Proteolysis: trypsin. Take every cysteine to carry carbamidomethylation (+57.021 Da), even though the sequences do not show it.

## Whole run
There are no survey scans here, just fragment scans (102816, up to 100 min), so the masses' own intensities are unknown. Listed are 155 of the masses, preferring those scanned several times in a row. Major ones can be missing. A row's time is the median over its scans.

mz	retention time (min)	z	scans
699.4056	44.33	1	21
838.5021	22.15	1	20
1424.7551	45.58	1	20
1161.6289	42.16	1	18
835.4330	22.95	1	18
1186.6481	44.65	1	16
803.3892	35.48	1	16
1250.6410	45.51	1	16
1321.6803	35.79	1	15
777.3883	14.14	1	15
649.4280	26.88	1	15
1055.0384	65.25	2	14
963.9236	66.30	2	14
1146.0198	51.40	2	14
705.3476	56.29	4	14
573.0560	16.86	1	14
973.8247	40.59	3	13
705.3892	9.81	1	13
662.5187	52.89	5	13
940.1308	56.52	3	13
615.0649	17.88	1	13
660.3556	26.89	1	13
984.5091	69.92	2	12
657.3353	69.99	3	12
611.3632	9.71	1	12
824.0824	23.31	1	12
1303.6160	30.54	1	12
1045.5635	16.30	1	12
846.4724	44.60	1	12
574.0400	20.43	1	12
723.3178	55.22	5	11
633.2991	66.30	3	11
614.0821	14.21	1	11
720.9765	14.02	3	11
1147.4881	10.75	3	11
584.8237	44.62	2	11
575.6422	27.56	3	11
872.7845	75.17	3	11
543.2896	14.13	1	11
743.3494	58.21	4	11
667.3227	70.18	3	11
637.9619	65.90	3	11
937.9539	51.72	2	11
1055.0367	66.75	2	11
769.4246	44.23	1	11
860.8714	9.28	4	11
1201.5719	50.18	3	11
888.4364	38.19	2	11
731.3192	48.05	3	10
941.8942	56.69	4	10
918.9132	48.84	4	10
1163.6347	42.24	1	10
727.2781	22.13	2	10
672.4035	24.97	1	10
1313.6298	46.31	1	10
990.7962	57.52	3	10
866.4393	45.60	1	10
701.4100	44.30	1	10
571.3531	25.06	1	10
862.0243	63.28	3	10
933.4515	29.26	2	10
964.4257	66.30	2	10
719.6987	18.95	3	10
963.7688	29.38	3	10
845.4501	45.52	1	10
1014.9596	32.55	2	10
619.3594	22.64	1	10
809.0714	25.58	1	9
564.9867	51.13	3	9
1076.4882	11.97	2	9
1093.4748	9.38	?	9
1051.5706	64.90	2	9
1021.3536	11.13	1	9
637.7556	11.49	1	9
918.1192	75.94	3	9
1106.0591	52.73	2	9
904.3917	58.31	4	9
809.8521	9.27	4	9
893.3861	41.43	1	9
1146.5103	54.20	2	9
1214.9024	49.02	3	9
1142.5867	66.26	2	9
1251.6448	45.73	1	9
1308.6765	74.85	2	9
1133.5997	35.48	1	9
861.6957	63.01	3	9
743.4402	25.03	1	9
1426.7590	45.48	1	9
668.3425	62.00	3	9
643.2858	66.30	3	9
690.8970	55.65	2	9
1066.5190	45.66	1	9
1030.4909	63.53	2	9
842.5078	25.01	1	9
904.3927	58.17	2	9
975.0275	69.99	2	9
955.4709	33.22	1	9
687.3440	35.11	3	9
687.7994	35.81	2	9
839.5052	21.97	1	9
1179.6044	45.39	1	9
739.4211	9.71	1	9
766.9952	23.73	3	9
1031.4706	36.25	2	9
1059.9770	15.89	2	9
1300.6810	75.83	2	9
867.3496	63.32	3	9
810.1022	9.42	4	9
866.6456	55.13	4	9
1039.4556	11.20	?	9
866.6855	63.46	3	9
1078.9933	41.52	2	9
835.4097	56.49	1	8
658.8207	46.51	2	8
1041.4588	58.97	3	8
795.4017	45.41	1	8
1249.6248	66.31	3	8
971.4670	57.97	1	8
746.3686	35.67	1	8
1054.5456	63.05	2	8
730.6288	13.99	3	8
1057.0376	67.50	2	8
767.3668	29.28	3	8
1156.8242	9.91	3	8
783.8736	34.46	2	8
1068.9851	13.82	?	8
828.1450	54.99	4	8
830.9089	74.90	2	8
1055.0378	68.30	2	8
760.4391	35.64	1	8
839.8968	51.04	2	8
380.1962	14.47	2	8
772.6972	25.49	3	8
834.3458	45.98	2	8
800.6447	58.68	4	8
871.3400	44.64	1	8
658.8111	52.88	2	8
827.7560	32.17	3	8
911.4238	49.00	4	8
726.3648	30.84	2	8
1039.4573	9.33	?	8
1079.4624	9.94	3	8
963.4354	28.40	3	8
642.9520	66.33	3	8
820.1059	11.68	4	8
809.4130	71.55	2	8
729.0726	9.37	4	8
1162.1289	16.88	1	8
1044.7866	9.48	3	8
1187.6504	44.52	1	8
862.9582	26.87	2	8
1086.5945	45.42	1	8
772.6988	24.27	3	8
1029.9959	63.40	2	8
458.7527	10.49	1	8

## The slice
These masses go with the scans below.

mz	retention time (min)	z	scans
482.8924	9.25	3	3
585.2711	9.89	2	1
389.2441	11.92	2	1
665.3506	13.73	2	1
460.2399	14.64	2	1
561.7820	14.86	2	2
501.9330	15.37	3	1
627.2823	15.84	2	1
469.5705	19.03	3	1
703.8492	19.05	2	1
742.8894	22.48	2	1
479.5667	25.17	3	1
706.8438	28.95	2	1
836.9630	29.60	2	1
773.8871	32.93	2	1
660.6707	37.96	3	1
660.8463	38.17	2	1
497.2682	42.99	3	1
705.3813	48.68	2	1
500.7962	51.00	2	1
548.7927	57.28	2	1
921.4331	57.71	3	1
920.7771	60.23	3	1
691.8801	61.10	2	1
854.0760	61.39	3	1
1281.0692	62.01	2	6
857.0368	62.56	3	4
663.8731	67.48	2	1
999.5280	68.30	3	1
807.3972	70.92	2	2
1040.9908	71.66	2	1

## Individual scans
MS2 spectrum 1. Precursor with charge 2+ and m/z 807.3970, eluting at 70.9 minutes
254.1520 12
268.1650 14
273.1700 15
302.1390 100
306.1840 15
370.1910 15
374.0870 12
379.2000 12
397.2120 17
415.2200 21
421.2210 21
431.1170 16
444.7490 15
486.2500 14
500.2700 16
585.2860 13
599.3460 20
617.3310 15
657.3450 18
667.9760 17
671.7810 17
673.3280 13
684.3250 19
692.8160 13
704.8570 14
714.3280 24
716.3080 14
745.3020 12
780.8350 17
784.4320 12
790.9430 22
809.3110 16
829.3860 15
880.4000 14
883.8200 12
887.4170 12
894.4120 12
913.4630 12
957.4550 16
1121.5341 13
Candidate: DVISAIDDGAIEIPDA (very likely)
Fragment matches: {"y3": 302.1390, "b4-H2O": 397.2120, "b4": 415.2200, "b5": 486.2500, "b6": 599.3460, "y6": 657.3450, "b8": 829.3860, "b10": 957.4550}

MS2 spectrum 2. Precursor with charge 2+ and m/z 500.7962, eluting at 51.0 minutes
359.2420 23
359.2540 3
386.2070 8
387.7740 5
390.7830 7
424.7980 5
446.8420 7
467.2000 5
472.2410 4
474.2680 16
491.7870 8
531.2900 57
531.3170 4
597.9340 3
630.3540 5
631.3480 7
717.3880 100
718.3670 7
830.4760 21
Candidate: GLLSVGN(deam)LRA (near certain)
Fragment matches: {"y3": 359.2420, "y4": 474.2680, "precursor-H2O++": 491.7870, "y5": 531.2900, "y6": 630.3540, "y7": 717.3880, "y8": 830.4760}

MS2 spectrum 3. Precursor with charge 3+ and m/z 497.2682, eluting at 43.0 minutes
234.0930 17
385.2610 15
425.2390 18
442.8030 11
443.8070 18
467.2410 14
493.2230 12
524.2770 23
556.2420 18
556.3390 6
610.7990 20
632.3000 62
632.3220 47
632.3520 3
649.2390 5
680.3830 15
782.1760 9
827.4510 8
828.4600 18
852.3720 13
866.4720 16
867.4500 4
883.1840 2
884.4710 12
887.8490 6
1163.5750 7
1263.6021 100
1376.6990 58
Candidate: ILTDYGFTGHPLR (near certain)
Fragment matches: {"y3": 385.2610, "b4-H2O": 425.2390, "y9++": 524.2770, "y11++": 632.3000, "y6": 680.3830, "y7": 827.4510, "y8-H2O": 866.4720, "y8-NH3": 867.4500, "y8": 884.4710, "y11": 1263.6021, "y12": 1376.6990}

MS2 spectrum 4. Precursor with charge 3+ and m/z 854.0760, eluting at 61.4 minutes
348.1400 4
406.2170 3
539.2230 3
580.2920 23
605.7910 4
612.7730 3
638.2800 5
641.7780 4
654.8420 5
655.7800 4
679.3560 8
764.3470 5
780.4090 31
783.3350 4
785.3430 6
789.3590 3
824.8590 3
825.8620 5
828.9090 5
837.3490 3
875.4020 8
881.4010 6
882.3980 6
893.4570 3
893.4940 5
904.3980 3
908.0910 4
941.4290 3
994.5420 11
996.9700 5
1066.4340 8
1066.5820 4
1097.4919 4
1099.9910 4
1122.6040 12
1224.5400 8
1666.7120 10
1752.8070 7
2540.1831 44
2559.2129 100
Candidate: unknown

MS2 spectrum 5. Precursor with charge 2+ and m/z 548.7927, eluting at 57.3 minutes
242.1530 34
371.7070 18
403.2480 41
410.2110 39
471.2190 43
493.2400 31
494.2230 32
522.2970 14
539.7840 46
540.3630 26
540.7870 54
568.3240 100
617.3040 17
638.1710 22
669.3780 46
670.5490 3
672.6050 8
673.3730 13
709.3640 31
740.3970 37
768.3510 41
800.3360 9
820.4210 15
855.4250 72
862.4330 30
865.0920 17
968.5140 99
Candidate: QIDATFVRF (near certain)
Fragment matches: {"b2": 242.1530, "b4-H2O": 410.2110, "precursor-H2O++": 539.7840, "y4": 568.3240, "y5": 669.3780, "y6": 740.3970, "y7": 855.4250, "y8": 968.5140}

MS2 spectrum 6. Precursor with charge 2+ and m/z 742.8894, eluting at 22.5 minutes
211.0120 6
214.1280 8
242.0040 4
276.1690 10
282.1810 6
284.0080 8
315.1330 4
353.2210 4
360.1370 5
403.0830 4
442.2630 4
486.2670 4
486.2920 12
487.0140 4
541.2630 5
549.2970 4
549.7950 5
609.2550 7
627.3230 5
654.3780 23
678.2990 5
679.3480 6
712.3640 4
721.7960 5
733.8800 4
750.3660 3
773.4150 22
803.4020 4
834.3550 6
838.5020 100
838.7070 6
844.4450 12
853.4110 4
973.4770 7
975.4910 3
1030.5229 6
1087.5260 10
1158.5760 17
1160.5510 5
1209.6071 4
Candidate: LAAAAGGEAPTALN(deam)TR (very likely)
Fragment matches: {"y2": 276.1690, "y4-H2O": 486.2670, "b9": 712.3640, "precursor-H2O++": 733.8800, "y7": 773.4150, "y8": 844.4450, "y9": 973.4770, "y10": 1030.5229, "y11": 1087.5260, "y12": 1158.5760, "b14": 1209.6071}

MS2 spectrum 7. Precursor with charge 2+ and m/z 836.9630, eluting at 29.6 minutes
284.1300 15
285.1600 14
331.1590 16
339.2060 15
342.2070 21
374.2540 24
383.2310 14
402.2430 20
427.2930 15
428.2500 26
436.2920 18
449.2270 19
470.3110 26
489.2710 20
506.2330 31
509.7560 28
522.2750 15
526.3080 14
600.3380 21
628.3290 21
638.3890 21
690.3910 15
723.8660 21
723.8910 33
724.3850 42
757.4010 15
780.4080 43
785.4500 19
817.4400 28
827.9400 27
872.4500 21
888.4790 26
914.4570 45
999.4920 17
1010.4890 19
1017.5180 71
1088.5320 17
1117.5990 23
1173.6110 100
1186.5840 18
Candidate: ILSSVGVEAEAEKVNK (very likely)
Fragment matches: {"SSVG internal": 331.1590, "b4-H2O": 383.2310, "AEKV internal": 428.2500, "y4-H2O": 470.3110, "y5-NH3": 600.3380, "y12-NH3++": 628.3290, "b7-H2O": 638.3890, "y14++": 723.8660, "y15++": 780.4080, "b8": 785.4500, "y7": 817.4400, "precursor-H2O++": 827.9400, "y8": 888.4790, "y9": 1017.5180, "y11": 1173.6110}

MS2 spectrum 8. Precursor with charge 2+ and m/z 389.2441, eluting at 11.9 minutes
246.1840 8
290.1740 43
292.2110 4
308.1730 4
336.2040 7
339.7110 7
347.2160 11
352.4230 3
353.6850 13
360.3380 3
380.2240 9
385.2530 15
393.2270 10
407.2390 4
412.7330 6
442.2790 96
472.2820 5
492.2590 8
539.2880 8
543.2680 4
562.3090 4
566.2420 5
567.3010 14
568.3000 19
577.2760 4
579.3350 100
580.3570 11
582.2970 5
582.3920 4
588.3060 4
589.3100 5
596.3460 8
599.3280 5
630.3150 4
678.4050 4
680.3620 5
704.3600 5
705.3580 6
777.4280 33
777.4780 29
Candidate: VVHGLPR (very likely)
Fragment matches: {"y5++": 290.1740, "HGL internal": 308.1730, "b3": 336.2040, "y6++": 339.7110, "y3": 385.2530, "b4": 393.2270, "VHGL internal": 407.2390, "y4": 442.2790, "y5-NH3": 562.3090, "y5": 579.3350, "y6": 678.4050, "precursor": 777.4780}

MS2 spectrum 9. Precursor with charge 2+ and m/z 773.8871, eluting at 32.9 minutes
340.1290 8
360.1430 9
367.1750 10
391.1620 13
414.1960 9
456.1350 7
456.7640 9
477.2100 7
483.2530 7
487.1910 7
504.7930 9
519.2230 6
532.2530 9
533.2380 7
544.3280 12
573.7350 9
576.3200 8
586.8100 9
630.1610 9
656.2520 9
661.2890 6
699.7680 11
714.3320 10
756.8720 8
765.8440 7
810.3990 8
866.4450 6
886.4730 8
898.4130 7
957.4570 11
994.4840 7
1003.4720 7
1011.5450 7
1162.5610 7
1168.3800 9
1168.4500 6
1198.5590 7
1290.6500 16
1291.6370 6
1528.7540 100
Candidate: QQQFENLDQQLR (likely)
Fragment matches: {"b3-H2O": 367.1750, "b4": 532.2530, "y4": 544.3280, "b5": 661.2890, "y7": 886.4730, "y10": 1290.6500}

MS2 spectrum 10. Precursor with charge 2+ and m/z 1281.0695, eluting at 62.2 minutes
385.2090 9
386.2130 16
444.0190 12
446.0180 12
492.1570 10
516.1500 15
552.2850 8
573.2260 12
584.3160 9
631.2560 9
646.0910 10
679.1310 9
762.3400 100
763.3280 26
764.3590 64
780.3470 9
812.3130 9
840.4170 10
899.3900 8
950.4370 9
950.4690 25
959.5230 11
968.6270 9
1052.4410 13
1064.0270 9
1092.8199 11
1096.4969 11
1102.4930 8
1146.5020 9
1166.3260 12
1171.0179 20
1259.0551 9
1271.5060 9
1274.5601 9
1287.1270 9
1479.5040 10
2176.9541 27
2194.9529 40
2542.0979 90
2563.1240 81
Candidate: no confident match

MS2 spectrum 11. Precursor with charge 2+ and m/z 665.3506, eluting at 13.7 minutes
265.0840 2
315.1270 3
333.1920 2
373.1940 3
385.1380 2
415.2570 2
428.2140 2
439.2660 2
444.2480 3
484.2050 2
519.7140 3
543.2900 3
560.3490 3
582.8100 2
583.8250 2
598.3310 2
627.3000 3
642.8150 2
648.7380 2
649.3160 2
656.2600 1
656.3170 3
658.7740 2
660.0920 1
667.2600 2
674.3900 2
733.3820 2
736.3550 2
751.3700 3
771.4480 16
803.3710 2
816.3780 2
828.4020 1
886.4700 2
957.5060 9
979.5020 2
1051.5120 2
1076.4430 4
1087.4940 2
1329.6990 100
Candidate: MLQADPNKVSAR (near certain)
Fragment matches: {"y3": 333.1920, "b3": 373.1940, "LQAD internal": 428.2140, "PNKV internal": 439.2660, "y10++": 543.2900, "y5": 560.3490, "b6": 656.3170, "y6": 674.3900, "y7": 771.4480, "y8": 886.4700, "y9": 957.5060, "b9-H2O": 979.5020, "precursor": 1329.6990}

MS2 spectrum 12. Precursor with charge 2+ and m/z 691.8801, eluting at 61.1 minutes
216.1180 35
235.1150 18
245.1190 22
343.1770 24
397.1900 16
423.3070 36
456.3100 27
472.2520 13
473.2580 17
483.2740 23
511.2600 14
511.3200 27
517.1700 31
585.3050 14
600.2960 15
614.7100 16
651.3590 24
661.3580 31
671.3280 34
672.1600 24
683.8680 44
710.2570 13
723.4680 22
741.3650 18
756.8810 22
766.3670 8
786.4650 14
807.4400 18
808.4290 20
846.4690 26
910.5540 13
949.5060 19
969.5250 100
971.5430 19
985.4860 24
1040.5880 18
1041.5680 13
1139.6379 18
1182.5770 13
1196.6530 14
Candidate: WGVAPSPLETLGR (near certain)
Fragment matches: {"b3": 343.1770, "b5": 511.2600, "b8": 808.4290, "y9": 969.5250, "y10": 1040.5880, "y11": 1139.6379, "y12": 1196.6530}

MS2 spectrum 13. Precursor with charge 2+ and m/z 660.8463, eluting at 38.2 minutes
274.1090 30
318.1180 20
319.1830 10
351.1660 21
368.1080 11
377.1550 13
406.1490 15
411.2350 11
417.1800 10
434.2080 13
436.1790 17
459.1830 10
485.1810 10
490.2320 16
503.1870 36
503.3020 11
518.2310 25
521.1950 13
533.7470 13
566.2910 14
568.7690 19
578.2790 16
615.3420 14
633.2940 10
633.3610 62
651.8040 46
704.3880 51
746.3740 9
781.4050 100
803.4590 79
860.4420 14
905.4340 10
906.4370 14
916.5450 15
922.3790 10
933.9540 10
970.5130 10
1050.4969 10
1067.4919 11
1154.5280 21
Candidate: SDAMIVAGTLTNK (very likely)
Fragment matches: {"a5": 490.2320, "b5": 518.2310, "y6-H2O": 615.3420, "y6": 633.3610, "y7": 704.3880, "y8": 803.4590, "y9": 916.5450}

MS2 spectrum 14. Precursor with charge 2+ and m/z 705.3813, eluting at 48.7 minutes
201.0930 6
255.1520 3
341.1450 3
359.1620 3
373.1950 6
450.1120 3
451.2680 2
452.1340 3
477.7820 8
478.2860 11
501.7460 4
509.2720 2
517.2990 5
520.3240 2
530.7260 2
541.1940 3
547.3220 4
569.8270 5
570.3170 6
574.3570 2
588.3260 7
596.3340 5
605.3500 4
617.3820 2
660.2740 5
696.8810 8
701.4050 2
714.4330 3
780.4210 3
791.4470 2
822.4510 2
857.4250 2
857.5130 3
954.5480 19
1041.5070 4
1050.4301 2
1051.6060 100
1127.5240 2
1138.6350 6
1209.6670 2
Candidate: (ac)-SAASPPGVLHLYR (near certain)
Fragment matches: {"b4-H2O": 341.1450, "b4": 359.1620, "y3": 451.2680, "y8++": 477.7820, "y10++": 569.8270, "y4-H2O": 570.3170, "y4": 588.3260, "y11-H2O++": 596.3340, "y11++": 605.3500, "PGVLHL internal": 617.3820, "precursor-NH3++": 696.8810, "y5": 701.4050, "b9": 822.4510, "y7": 857.5130, "y8": 954.5480, "y9": 1051.6060, "y10": 1138.6350, "y11": 1209.6670}

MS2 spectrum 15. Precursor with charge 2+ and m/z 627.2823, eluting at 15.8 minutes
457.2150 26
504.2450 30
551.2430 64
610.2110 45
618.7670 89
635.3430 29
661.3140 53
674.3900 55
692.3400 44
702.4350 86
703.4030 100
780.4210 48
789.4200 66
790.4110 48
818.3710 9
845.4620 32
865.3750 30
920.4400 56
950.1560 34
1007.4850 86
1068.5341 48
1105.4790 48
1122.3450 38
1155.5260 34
Candidate: MDSMDLEREK (very likely)
Fragment matches: {"y8++": 504.2450, "precursor-NH3++": 618.7670, "y5": 674.3900, "y6": 789.4200, "y7": 920.4400, "y8": 1007.4850, "y9-NH3": 1105.4790}

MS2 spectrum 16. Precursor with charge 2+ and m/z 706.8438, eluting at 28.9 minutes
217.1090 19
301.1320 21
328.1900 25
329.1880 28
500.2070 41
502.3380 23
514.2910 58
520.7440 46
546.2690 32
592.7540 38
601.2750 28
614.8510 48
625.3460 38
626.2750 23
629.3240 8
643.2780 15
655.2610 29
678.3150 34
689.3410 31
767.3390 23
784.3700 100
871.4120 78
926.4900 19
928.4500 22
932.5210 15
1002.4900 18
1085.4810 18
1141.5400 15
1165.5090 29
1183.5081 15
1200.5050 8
Candidate: VLDDVSTHYHNL (toss-up)
Fragment matches: {"b3": 328.1900, "y4": 546.2690, "b6": 629.3240, "y6-NH3": 767.3390, "y6": 784.3700, "y7": 871.4120, "y9": 1085.4810, "y10-NH3": 1183.5081, "y10": 1200.5050}

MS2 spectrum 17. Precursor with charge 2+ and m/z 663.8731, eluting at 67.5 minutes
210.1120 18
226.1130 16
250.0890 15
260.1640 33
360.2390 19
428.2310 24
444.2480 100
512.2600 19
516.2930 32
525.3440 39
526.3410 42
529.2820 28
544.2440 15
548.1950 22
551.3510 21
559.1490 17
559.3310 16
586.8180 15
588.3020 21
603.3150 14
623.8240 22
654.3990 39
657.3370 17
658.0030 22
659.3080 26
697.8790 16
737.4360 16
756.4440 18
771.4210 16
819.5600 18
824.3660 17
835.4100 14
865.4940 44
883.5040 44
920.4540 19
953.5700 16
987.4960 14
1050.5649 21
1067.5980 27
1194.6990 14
Candidate: LLIWQTQPSLQ (near certain)
Fragment matches: {"y2": 260.1640, "IWQ internal": 428.2310, "y4": 444.2480, "b4": 526.3410, "IWQT internal": 529.2820, "b5": 654.3990, "b6-H2O": 737.4360, "b7-H2O": 865.4940, "b7": 883.5040, "y8": 987.4960, "b9-NH3": 1050.5649, "b9": 1067.5980}

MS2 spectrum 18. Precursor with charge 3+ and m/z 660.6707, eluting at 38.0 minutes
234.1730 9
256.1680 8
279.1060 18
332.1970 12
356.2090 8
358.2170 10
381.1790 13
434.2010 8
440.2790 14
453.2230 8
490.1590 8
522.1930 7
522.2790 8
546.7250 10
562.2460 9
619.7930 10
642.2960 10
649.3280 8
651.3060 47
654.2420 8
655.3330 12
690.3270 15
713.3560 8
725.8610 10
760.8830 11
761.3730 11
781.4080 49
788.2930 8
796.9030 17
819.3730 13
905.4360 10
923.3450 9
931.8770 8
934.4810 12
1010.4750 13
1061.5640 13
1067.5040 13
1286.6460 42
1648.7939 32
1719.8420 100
Candidate: LFAGAAYPEKLESYQHR (very likely)
Fragment matches: {"b3": 332.1970, "y5": 690.3270, "y12++": 760.8830, "y6": 819.3730, "y10": 1286.6460, "y14": 1648.7939, "y15": 1719.8420}

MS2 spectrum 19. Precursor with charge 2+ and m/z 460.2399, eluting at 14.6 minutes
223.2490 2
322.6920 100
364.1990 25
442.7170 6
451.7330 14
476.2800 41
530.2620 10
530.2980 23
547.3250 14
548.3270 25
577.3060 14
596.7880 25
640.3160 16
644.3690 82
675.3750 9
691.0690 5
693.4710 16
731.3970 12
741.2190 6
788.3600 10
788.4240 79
Candidate: MGSPALTSR (near certain)
Fragment matches: {"y6++": 322.6920, "y4": 476.2800, "y5-NH3": 530.2980, "y5": 547.3250, "b7-H2O": 640.3160, "y6": 644.3690, "y7": 731.3970, "y8": 788.4240}

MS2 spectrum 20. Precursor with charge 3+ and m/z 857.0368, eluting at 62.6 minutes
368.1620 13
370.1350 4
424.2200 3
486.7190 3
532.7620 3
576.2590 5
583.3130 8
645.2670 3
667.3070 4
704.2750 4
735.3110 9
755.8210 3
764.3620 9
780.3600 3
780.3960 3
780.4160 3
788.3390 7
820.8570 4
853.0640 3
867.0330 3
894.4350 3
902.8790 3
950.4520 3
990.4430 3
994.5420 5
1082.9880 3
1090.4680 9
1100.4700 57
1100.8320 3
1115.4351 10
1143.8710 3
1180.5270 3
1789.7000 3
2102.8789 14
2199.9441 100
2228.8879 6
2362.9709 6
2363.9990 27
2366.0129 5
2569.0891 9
Candidate: unidentified

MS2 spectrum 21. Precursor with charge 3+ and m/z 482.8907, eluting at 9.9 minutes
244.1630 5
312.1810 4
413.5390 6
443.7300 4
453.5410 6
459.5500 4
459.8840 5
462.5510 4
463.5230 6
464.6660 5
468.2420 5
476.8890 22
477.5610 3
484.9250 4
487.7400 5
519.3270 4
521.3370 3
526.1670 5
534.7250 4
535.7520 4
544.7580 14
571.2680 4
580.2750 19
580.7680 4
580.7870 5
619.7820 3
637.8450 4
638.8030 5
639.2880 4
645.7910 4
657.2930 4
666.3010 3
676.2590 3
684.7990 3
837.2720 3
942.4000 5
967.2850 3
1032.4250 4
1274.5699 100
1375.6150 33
Candidate: ATDADSHDDFKPK (near certain)
Fragment matches: {"y2": 244.1630, "y7++": 443.7300, "b9++": 464.6660, "precursor-H2O+++": 476.8890, "y4": 519.3270, "y9-H2O++": 535.7520, "y9++": 544.7580, "y10-H2O++": 571.2680, "y10++": 580.2750, "y11": 1274.5699, "y12": 1375.6150}

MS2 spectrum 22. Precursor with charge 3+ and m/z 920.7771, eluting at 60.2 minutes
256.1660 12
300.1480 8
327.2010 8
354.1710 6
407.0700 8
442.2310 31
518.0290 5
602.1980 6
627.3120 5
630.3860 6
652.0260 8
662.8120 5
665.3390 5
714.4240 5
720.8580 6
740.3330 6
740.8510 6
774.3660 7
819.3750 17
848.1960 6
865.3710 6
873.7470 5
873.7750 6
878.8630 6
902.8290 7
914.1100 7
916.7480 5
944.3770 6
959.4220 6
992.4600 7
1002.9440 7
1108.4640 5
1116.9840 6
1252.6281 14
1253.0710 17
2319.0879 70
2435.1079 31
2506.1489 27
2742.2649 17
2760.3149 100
Candidate: AALADPSNSVHQMWEYDSQTALVAR (very likely)
Fragment matches: {"b3": 256.1660, "b4": 327.2010, "b5": 442.2310, "y6": 630.3860, "b15++": 819.3750, "y11": 1252.6281, "y22++": 1253.0710, "y20": 2319.0879, "precursor": 2760.3149}

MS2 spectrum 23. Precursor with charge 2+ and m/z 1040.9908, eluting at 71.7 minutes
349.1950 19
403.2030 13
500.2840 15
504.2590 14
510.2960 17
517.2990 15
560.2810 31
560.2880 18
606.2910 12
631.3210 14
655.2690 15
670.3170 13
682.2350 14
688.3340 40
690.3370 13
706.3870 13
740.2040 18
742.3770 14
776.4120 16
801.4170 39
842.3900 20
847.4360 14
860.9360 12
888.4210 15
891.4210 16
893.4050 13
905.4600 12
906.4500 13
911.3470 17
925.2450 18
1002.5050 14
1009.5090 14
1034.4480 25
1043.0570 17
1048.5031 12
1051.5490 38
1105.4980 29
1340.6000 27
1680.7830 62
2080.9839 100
Candidate: EGLTPLMYAAWGCAPNAMK (near certain)
Fragment matches: {"y3": 349.1950, "y5": 560.2880, "y6": 631.3210, "b7": 742.3770, "y16++": 891.4210, "b8": 905.4600, "y9": 1034.4480, "y10": 1105.4980, "y15": 1680.7830, "precursor": 2080.9839}

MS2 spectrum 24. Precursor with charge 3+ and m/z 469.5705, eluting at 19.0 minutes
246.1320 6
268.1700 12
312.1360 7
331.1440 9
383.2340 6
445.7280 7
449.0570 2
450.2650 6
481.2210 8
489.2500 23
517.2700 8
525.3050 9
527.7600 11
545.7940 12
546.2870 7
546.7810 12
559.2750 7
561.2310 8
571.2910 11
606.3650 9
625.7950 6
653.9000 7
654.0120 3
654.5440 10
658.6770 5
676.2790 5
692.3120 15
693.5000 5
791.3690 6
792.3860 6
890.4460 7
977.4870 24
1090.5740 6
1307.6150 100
Candidate: VGCLSVVCDNKR (near certain)
Fragment matches: {"GCL internal": 331.1440, "y7++": 445.7280, "y8++": 489.2500, "y9++": 545.7940, "y10++": 625.7950, "y5": 692.3120, "y6": 791.3690, "y7": 890.4460, "y8": 977.4870, "y9": 1090.5740, "y11": 1307.6150}

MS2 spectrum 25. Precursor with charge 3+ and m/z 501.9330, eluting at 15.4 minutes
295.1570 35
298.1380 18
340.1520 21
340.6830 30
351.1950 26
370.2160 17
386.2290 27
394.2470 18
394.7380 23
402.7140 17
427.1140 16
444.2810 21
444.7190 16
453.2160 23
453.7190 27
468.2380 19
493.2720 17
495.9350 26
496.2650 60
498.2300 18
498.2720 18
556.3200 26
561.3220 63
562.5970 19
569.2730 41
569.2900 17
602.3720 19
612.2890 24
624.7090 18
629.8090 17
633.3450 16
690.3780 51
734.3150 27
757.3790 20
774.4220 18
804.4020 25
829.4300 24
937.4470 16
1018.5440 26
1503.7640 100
Candidate: GYKHTLNQ(deam)IDSVK (toss-up); or GYKHTLN(deam)QIDSVK (long shot)
Localization is not certain.
Fragment matches, assuming the first: {"y7++": 402.7140, "b4-H2O": 468.2380, "precursor-H2O+++": 495.9350, "precursor-NH3+++": 496.2650, "y5": 561.3220, "b5-H2O": 569.2900, "b11++": 629.8090, "y11-H2O++": 633.3450, "y6": 690.3780, "y7": 804.4020, "y9": 1018.5440}

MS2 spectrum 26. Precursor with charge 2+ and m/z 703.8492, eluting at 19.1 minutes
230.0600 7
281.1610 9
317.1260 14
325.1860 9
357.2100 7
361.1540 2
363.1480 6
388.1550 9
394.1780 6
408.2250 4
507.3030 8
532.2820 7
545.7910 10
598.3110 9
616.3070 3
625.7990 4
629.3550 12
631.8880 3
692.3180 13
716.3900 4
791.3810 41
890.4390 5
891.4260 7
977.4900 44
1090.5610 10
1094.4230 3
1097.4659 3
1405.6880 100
Same neutral mass as scan 24, at another charge and at about the same time. The peaks in common include that scan's y5, y6, y7, y8, y9, y9++ and y10++.
Candidate: VGCLSVVCDNKR (near certain)
Fragment matches: {"b3": 317.1260, "CLS internal": 361.1540, "y4": 532.2820, "y9++": 545.7910, "b6-H2O": 598.3110, "b6": 616.3070, "y10++": 625.7990, "y5": 692.3180, "y6": 791.3810, "y7": 890.4390, "y8": 977.4900, "y9": 1090.5610}

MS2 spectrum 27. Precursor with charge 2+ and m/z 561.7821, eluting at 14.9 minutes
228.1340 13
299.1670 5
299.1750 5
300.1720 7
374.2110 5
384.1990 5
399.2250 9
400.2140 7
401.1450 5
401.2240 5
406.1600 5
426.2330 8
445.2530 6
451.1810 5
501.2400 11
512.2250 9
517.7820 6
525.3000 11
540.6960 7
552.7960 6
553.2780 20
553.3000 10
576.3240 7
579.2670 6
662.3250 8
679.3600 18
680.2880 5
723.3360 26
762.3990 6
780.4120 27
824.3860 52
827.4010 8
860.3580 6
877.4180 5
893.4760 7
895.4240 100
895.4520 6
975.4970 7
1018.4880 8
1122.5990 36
Candidate: NLATYDAAQR (near certain)
Fragment matches: {"b2": 228.1340, "b3": 299.1750, "y3": 374.2110, "b4": 400.2140, "y4": 445.2530, "ATYD internal": 451.1810, "precursor-NH3++": 553.2780, "y6": 723.3360, "y7": 824.3860, "y8-H2O": 877.4180, "y8": 895.4240}

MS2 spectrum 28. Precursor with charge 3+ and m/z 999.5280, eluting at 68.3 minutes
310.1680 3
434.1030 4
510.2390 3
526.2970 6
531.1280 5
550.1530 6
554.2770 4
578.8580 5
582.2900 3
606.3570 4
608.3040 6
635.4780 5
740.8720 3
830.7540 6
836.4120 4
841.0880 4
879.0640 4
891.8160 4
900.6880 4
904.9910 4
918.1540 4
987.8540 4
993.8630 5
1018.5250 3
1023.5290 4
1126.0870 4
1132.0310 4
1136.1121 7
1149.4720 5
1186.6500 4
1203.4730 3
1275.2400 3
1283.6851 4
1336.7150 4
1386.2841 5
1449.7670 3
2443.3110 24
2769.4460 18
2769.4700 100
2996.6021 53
Candidate: VQPASAATTTLFGNVEQAPKDPILGITEK (toss-up)
Fragment matches: {"b7-NH3": 608.3040, "y17++": 904.9910, "precursor-NH3+++": 993.8630, "y21++": 1136.1121, "y22++": 1186.6500, "y26++": 1336.7150, "y23": 2443.3110, "y27": 2769.4700, "precursor": 2996.6021}

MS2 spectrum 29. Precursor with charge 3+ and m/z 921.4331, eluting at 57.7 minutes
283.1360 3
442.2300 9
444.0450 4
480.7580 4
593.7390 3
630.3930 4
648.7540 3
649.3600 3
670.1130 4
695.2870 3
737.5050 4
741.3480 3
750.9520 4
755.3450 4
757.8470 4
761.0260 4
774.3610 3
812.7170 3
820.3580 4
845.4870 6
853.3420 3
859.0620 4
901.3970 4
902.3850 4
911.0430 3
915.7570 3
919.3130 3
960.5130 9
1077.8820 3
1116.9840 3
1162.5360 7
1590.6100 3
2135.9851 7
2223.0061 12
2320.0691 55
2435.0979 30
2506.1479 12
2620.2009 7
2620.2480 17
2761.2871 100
Candidate: AALADPSN(deam)SVHQMWEYDSQTALVAR picked at isotope +1 (very likely)
Fragment matches: {"b5": 442.2300, "y9++": 480.7580, "y6": 630.3930, "b8": 741.3480, "b14++": 755.3450, "y8": 845.4870, "b16++": 901.3970, "y9": 960.5130, "b20++": 1116.9840, "y18": 2135.9851, "y19": 2223.0061, "y20": 2320.0691, "y21": 2435.0979, "y22": 2506.1479, "precursor": 2761.2871}

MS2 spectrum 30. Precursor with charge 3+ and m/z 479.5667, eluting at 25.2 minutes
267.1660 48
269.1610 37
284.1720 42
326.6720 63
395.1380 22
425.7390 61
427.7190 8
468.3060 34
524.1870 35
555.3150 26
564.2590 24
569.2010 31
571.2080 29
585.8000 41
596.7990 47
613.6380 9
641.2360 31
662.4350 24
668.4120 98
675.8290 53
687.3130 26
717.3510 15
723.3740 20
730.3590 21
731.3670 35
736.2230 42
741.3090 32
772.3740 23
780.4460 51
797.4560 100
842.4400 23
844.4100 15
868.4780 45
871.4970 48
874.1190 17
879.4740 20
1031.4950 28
Candidate: SASCYAELSAIHK (very likely)
Fragment matches: {"y5-H2O++": 269.1610, "y2": 284.1720, "CYA internal": 395.1380, "y8-H2O++": 425.7390, "y5": 555.3150, "b5": 569.2010, "y6": 668.4120, "y7": 797.4560, "y8": 868.4780}

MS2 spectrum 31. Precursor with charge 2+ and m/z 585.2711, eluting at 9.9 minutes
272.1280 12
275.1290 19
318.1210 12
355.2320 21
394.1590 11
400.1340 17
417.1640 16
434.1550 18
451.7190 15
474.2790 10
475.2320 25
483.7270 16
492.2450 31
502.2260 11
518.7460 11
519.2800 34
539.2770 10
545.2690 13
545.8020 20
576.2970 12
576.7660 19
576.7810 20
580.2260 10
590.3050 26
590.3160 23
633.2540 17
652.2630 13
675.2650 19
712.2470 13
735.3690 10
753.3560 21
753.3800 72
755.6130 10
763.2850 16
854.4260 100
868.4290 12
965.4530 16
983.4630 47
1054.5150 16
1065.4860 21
Candidate: DAETYAEKDK (near certain)
Fragment matches: {"ETY internal": 394.1590, "b4": 417.1640, "y8-NH3++": 483.7270, "y8++": 492.2450, "y9-H2O++": 518.7460, "y4": 519.2800, "precursor-NH3++": 576.7660, "b5": 580.2260, "y5": 590.3160, "b6-H2O": 633.2540, "y6-H2O": 735.3690, "y6": 753.3800, "y7": 854.4260, "y8-H2O": 965.4530, "y8": 983.4630, "y9": 1054.5150}

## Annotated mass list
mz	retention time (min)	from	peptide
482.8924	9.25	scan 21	ATDADSHDDFKPK
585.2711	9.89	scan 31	DAETYAEKDK
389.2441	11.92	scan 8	VVHGLPR
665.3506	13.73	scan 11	MLQADPNKVSAR
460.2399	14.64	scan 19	MGSPALTSR
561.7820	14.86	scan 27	NLATYDAAQR
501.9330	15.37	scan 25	GYKHTLNQ(deam)IDSVK (uncertain)
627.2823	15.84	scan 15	MDSMDLEREK
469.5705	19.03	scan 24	VGCLSVVCDNKR
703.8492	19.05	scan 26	VGCLSVVCDNKR
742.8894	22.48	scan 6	LAAAAGGEAPTALN(deam)TR
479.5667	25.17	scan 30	SASCYAELSAIHK
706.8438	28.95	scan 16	VLDDVSTHYHNL (uncertain)
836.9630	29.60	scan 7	ILSSVGVEAEAEKVNK
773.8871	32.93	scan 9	QQQFENLDQQLR (uncertain)
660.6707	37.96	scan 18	LFAGAAYPEKLESYQHR
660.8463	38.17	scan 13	SDAMIVAGTLTNK
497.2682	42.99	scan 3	ILTDYGFTGHPLR
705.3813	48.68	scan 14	(ac)-SAASPPGVLHLYR
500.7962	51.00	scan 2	GLLSVGN(deam)LRA
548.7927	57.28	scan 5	QIDATFVRF
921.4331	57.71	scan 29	AALADPSN(deam)SVHQMWEYDSQTALVAR picked at isotope +1
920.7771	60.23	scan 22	AALADPSNSVHQMWEYDSQTALVAR
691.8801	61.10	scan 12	WGVAPSPLETLGR
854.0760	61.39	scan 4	unlabelled
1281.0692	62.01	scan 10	unlabelled
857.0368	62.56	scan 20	unlabelled
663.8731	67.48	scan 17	LLIWQTQPSLQ
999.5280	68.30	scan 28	VQPASAATTTLFGNVEQAPKDPILGITEK (uncertain)
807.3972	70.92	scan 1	DVISAIDDGAIEIPDA
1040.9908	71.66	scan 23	EGLTPLMYAAWGCAPNAMK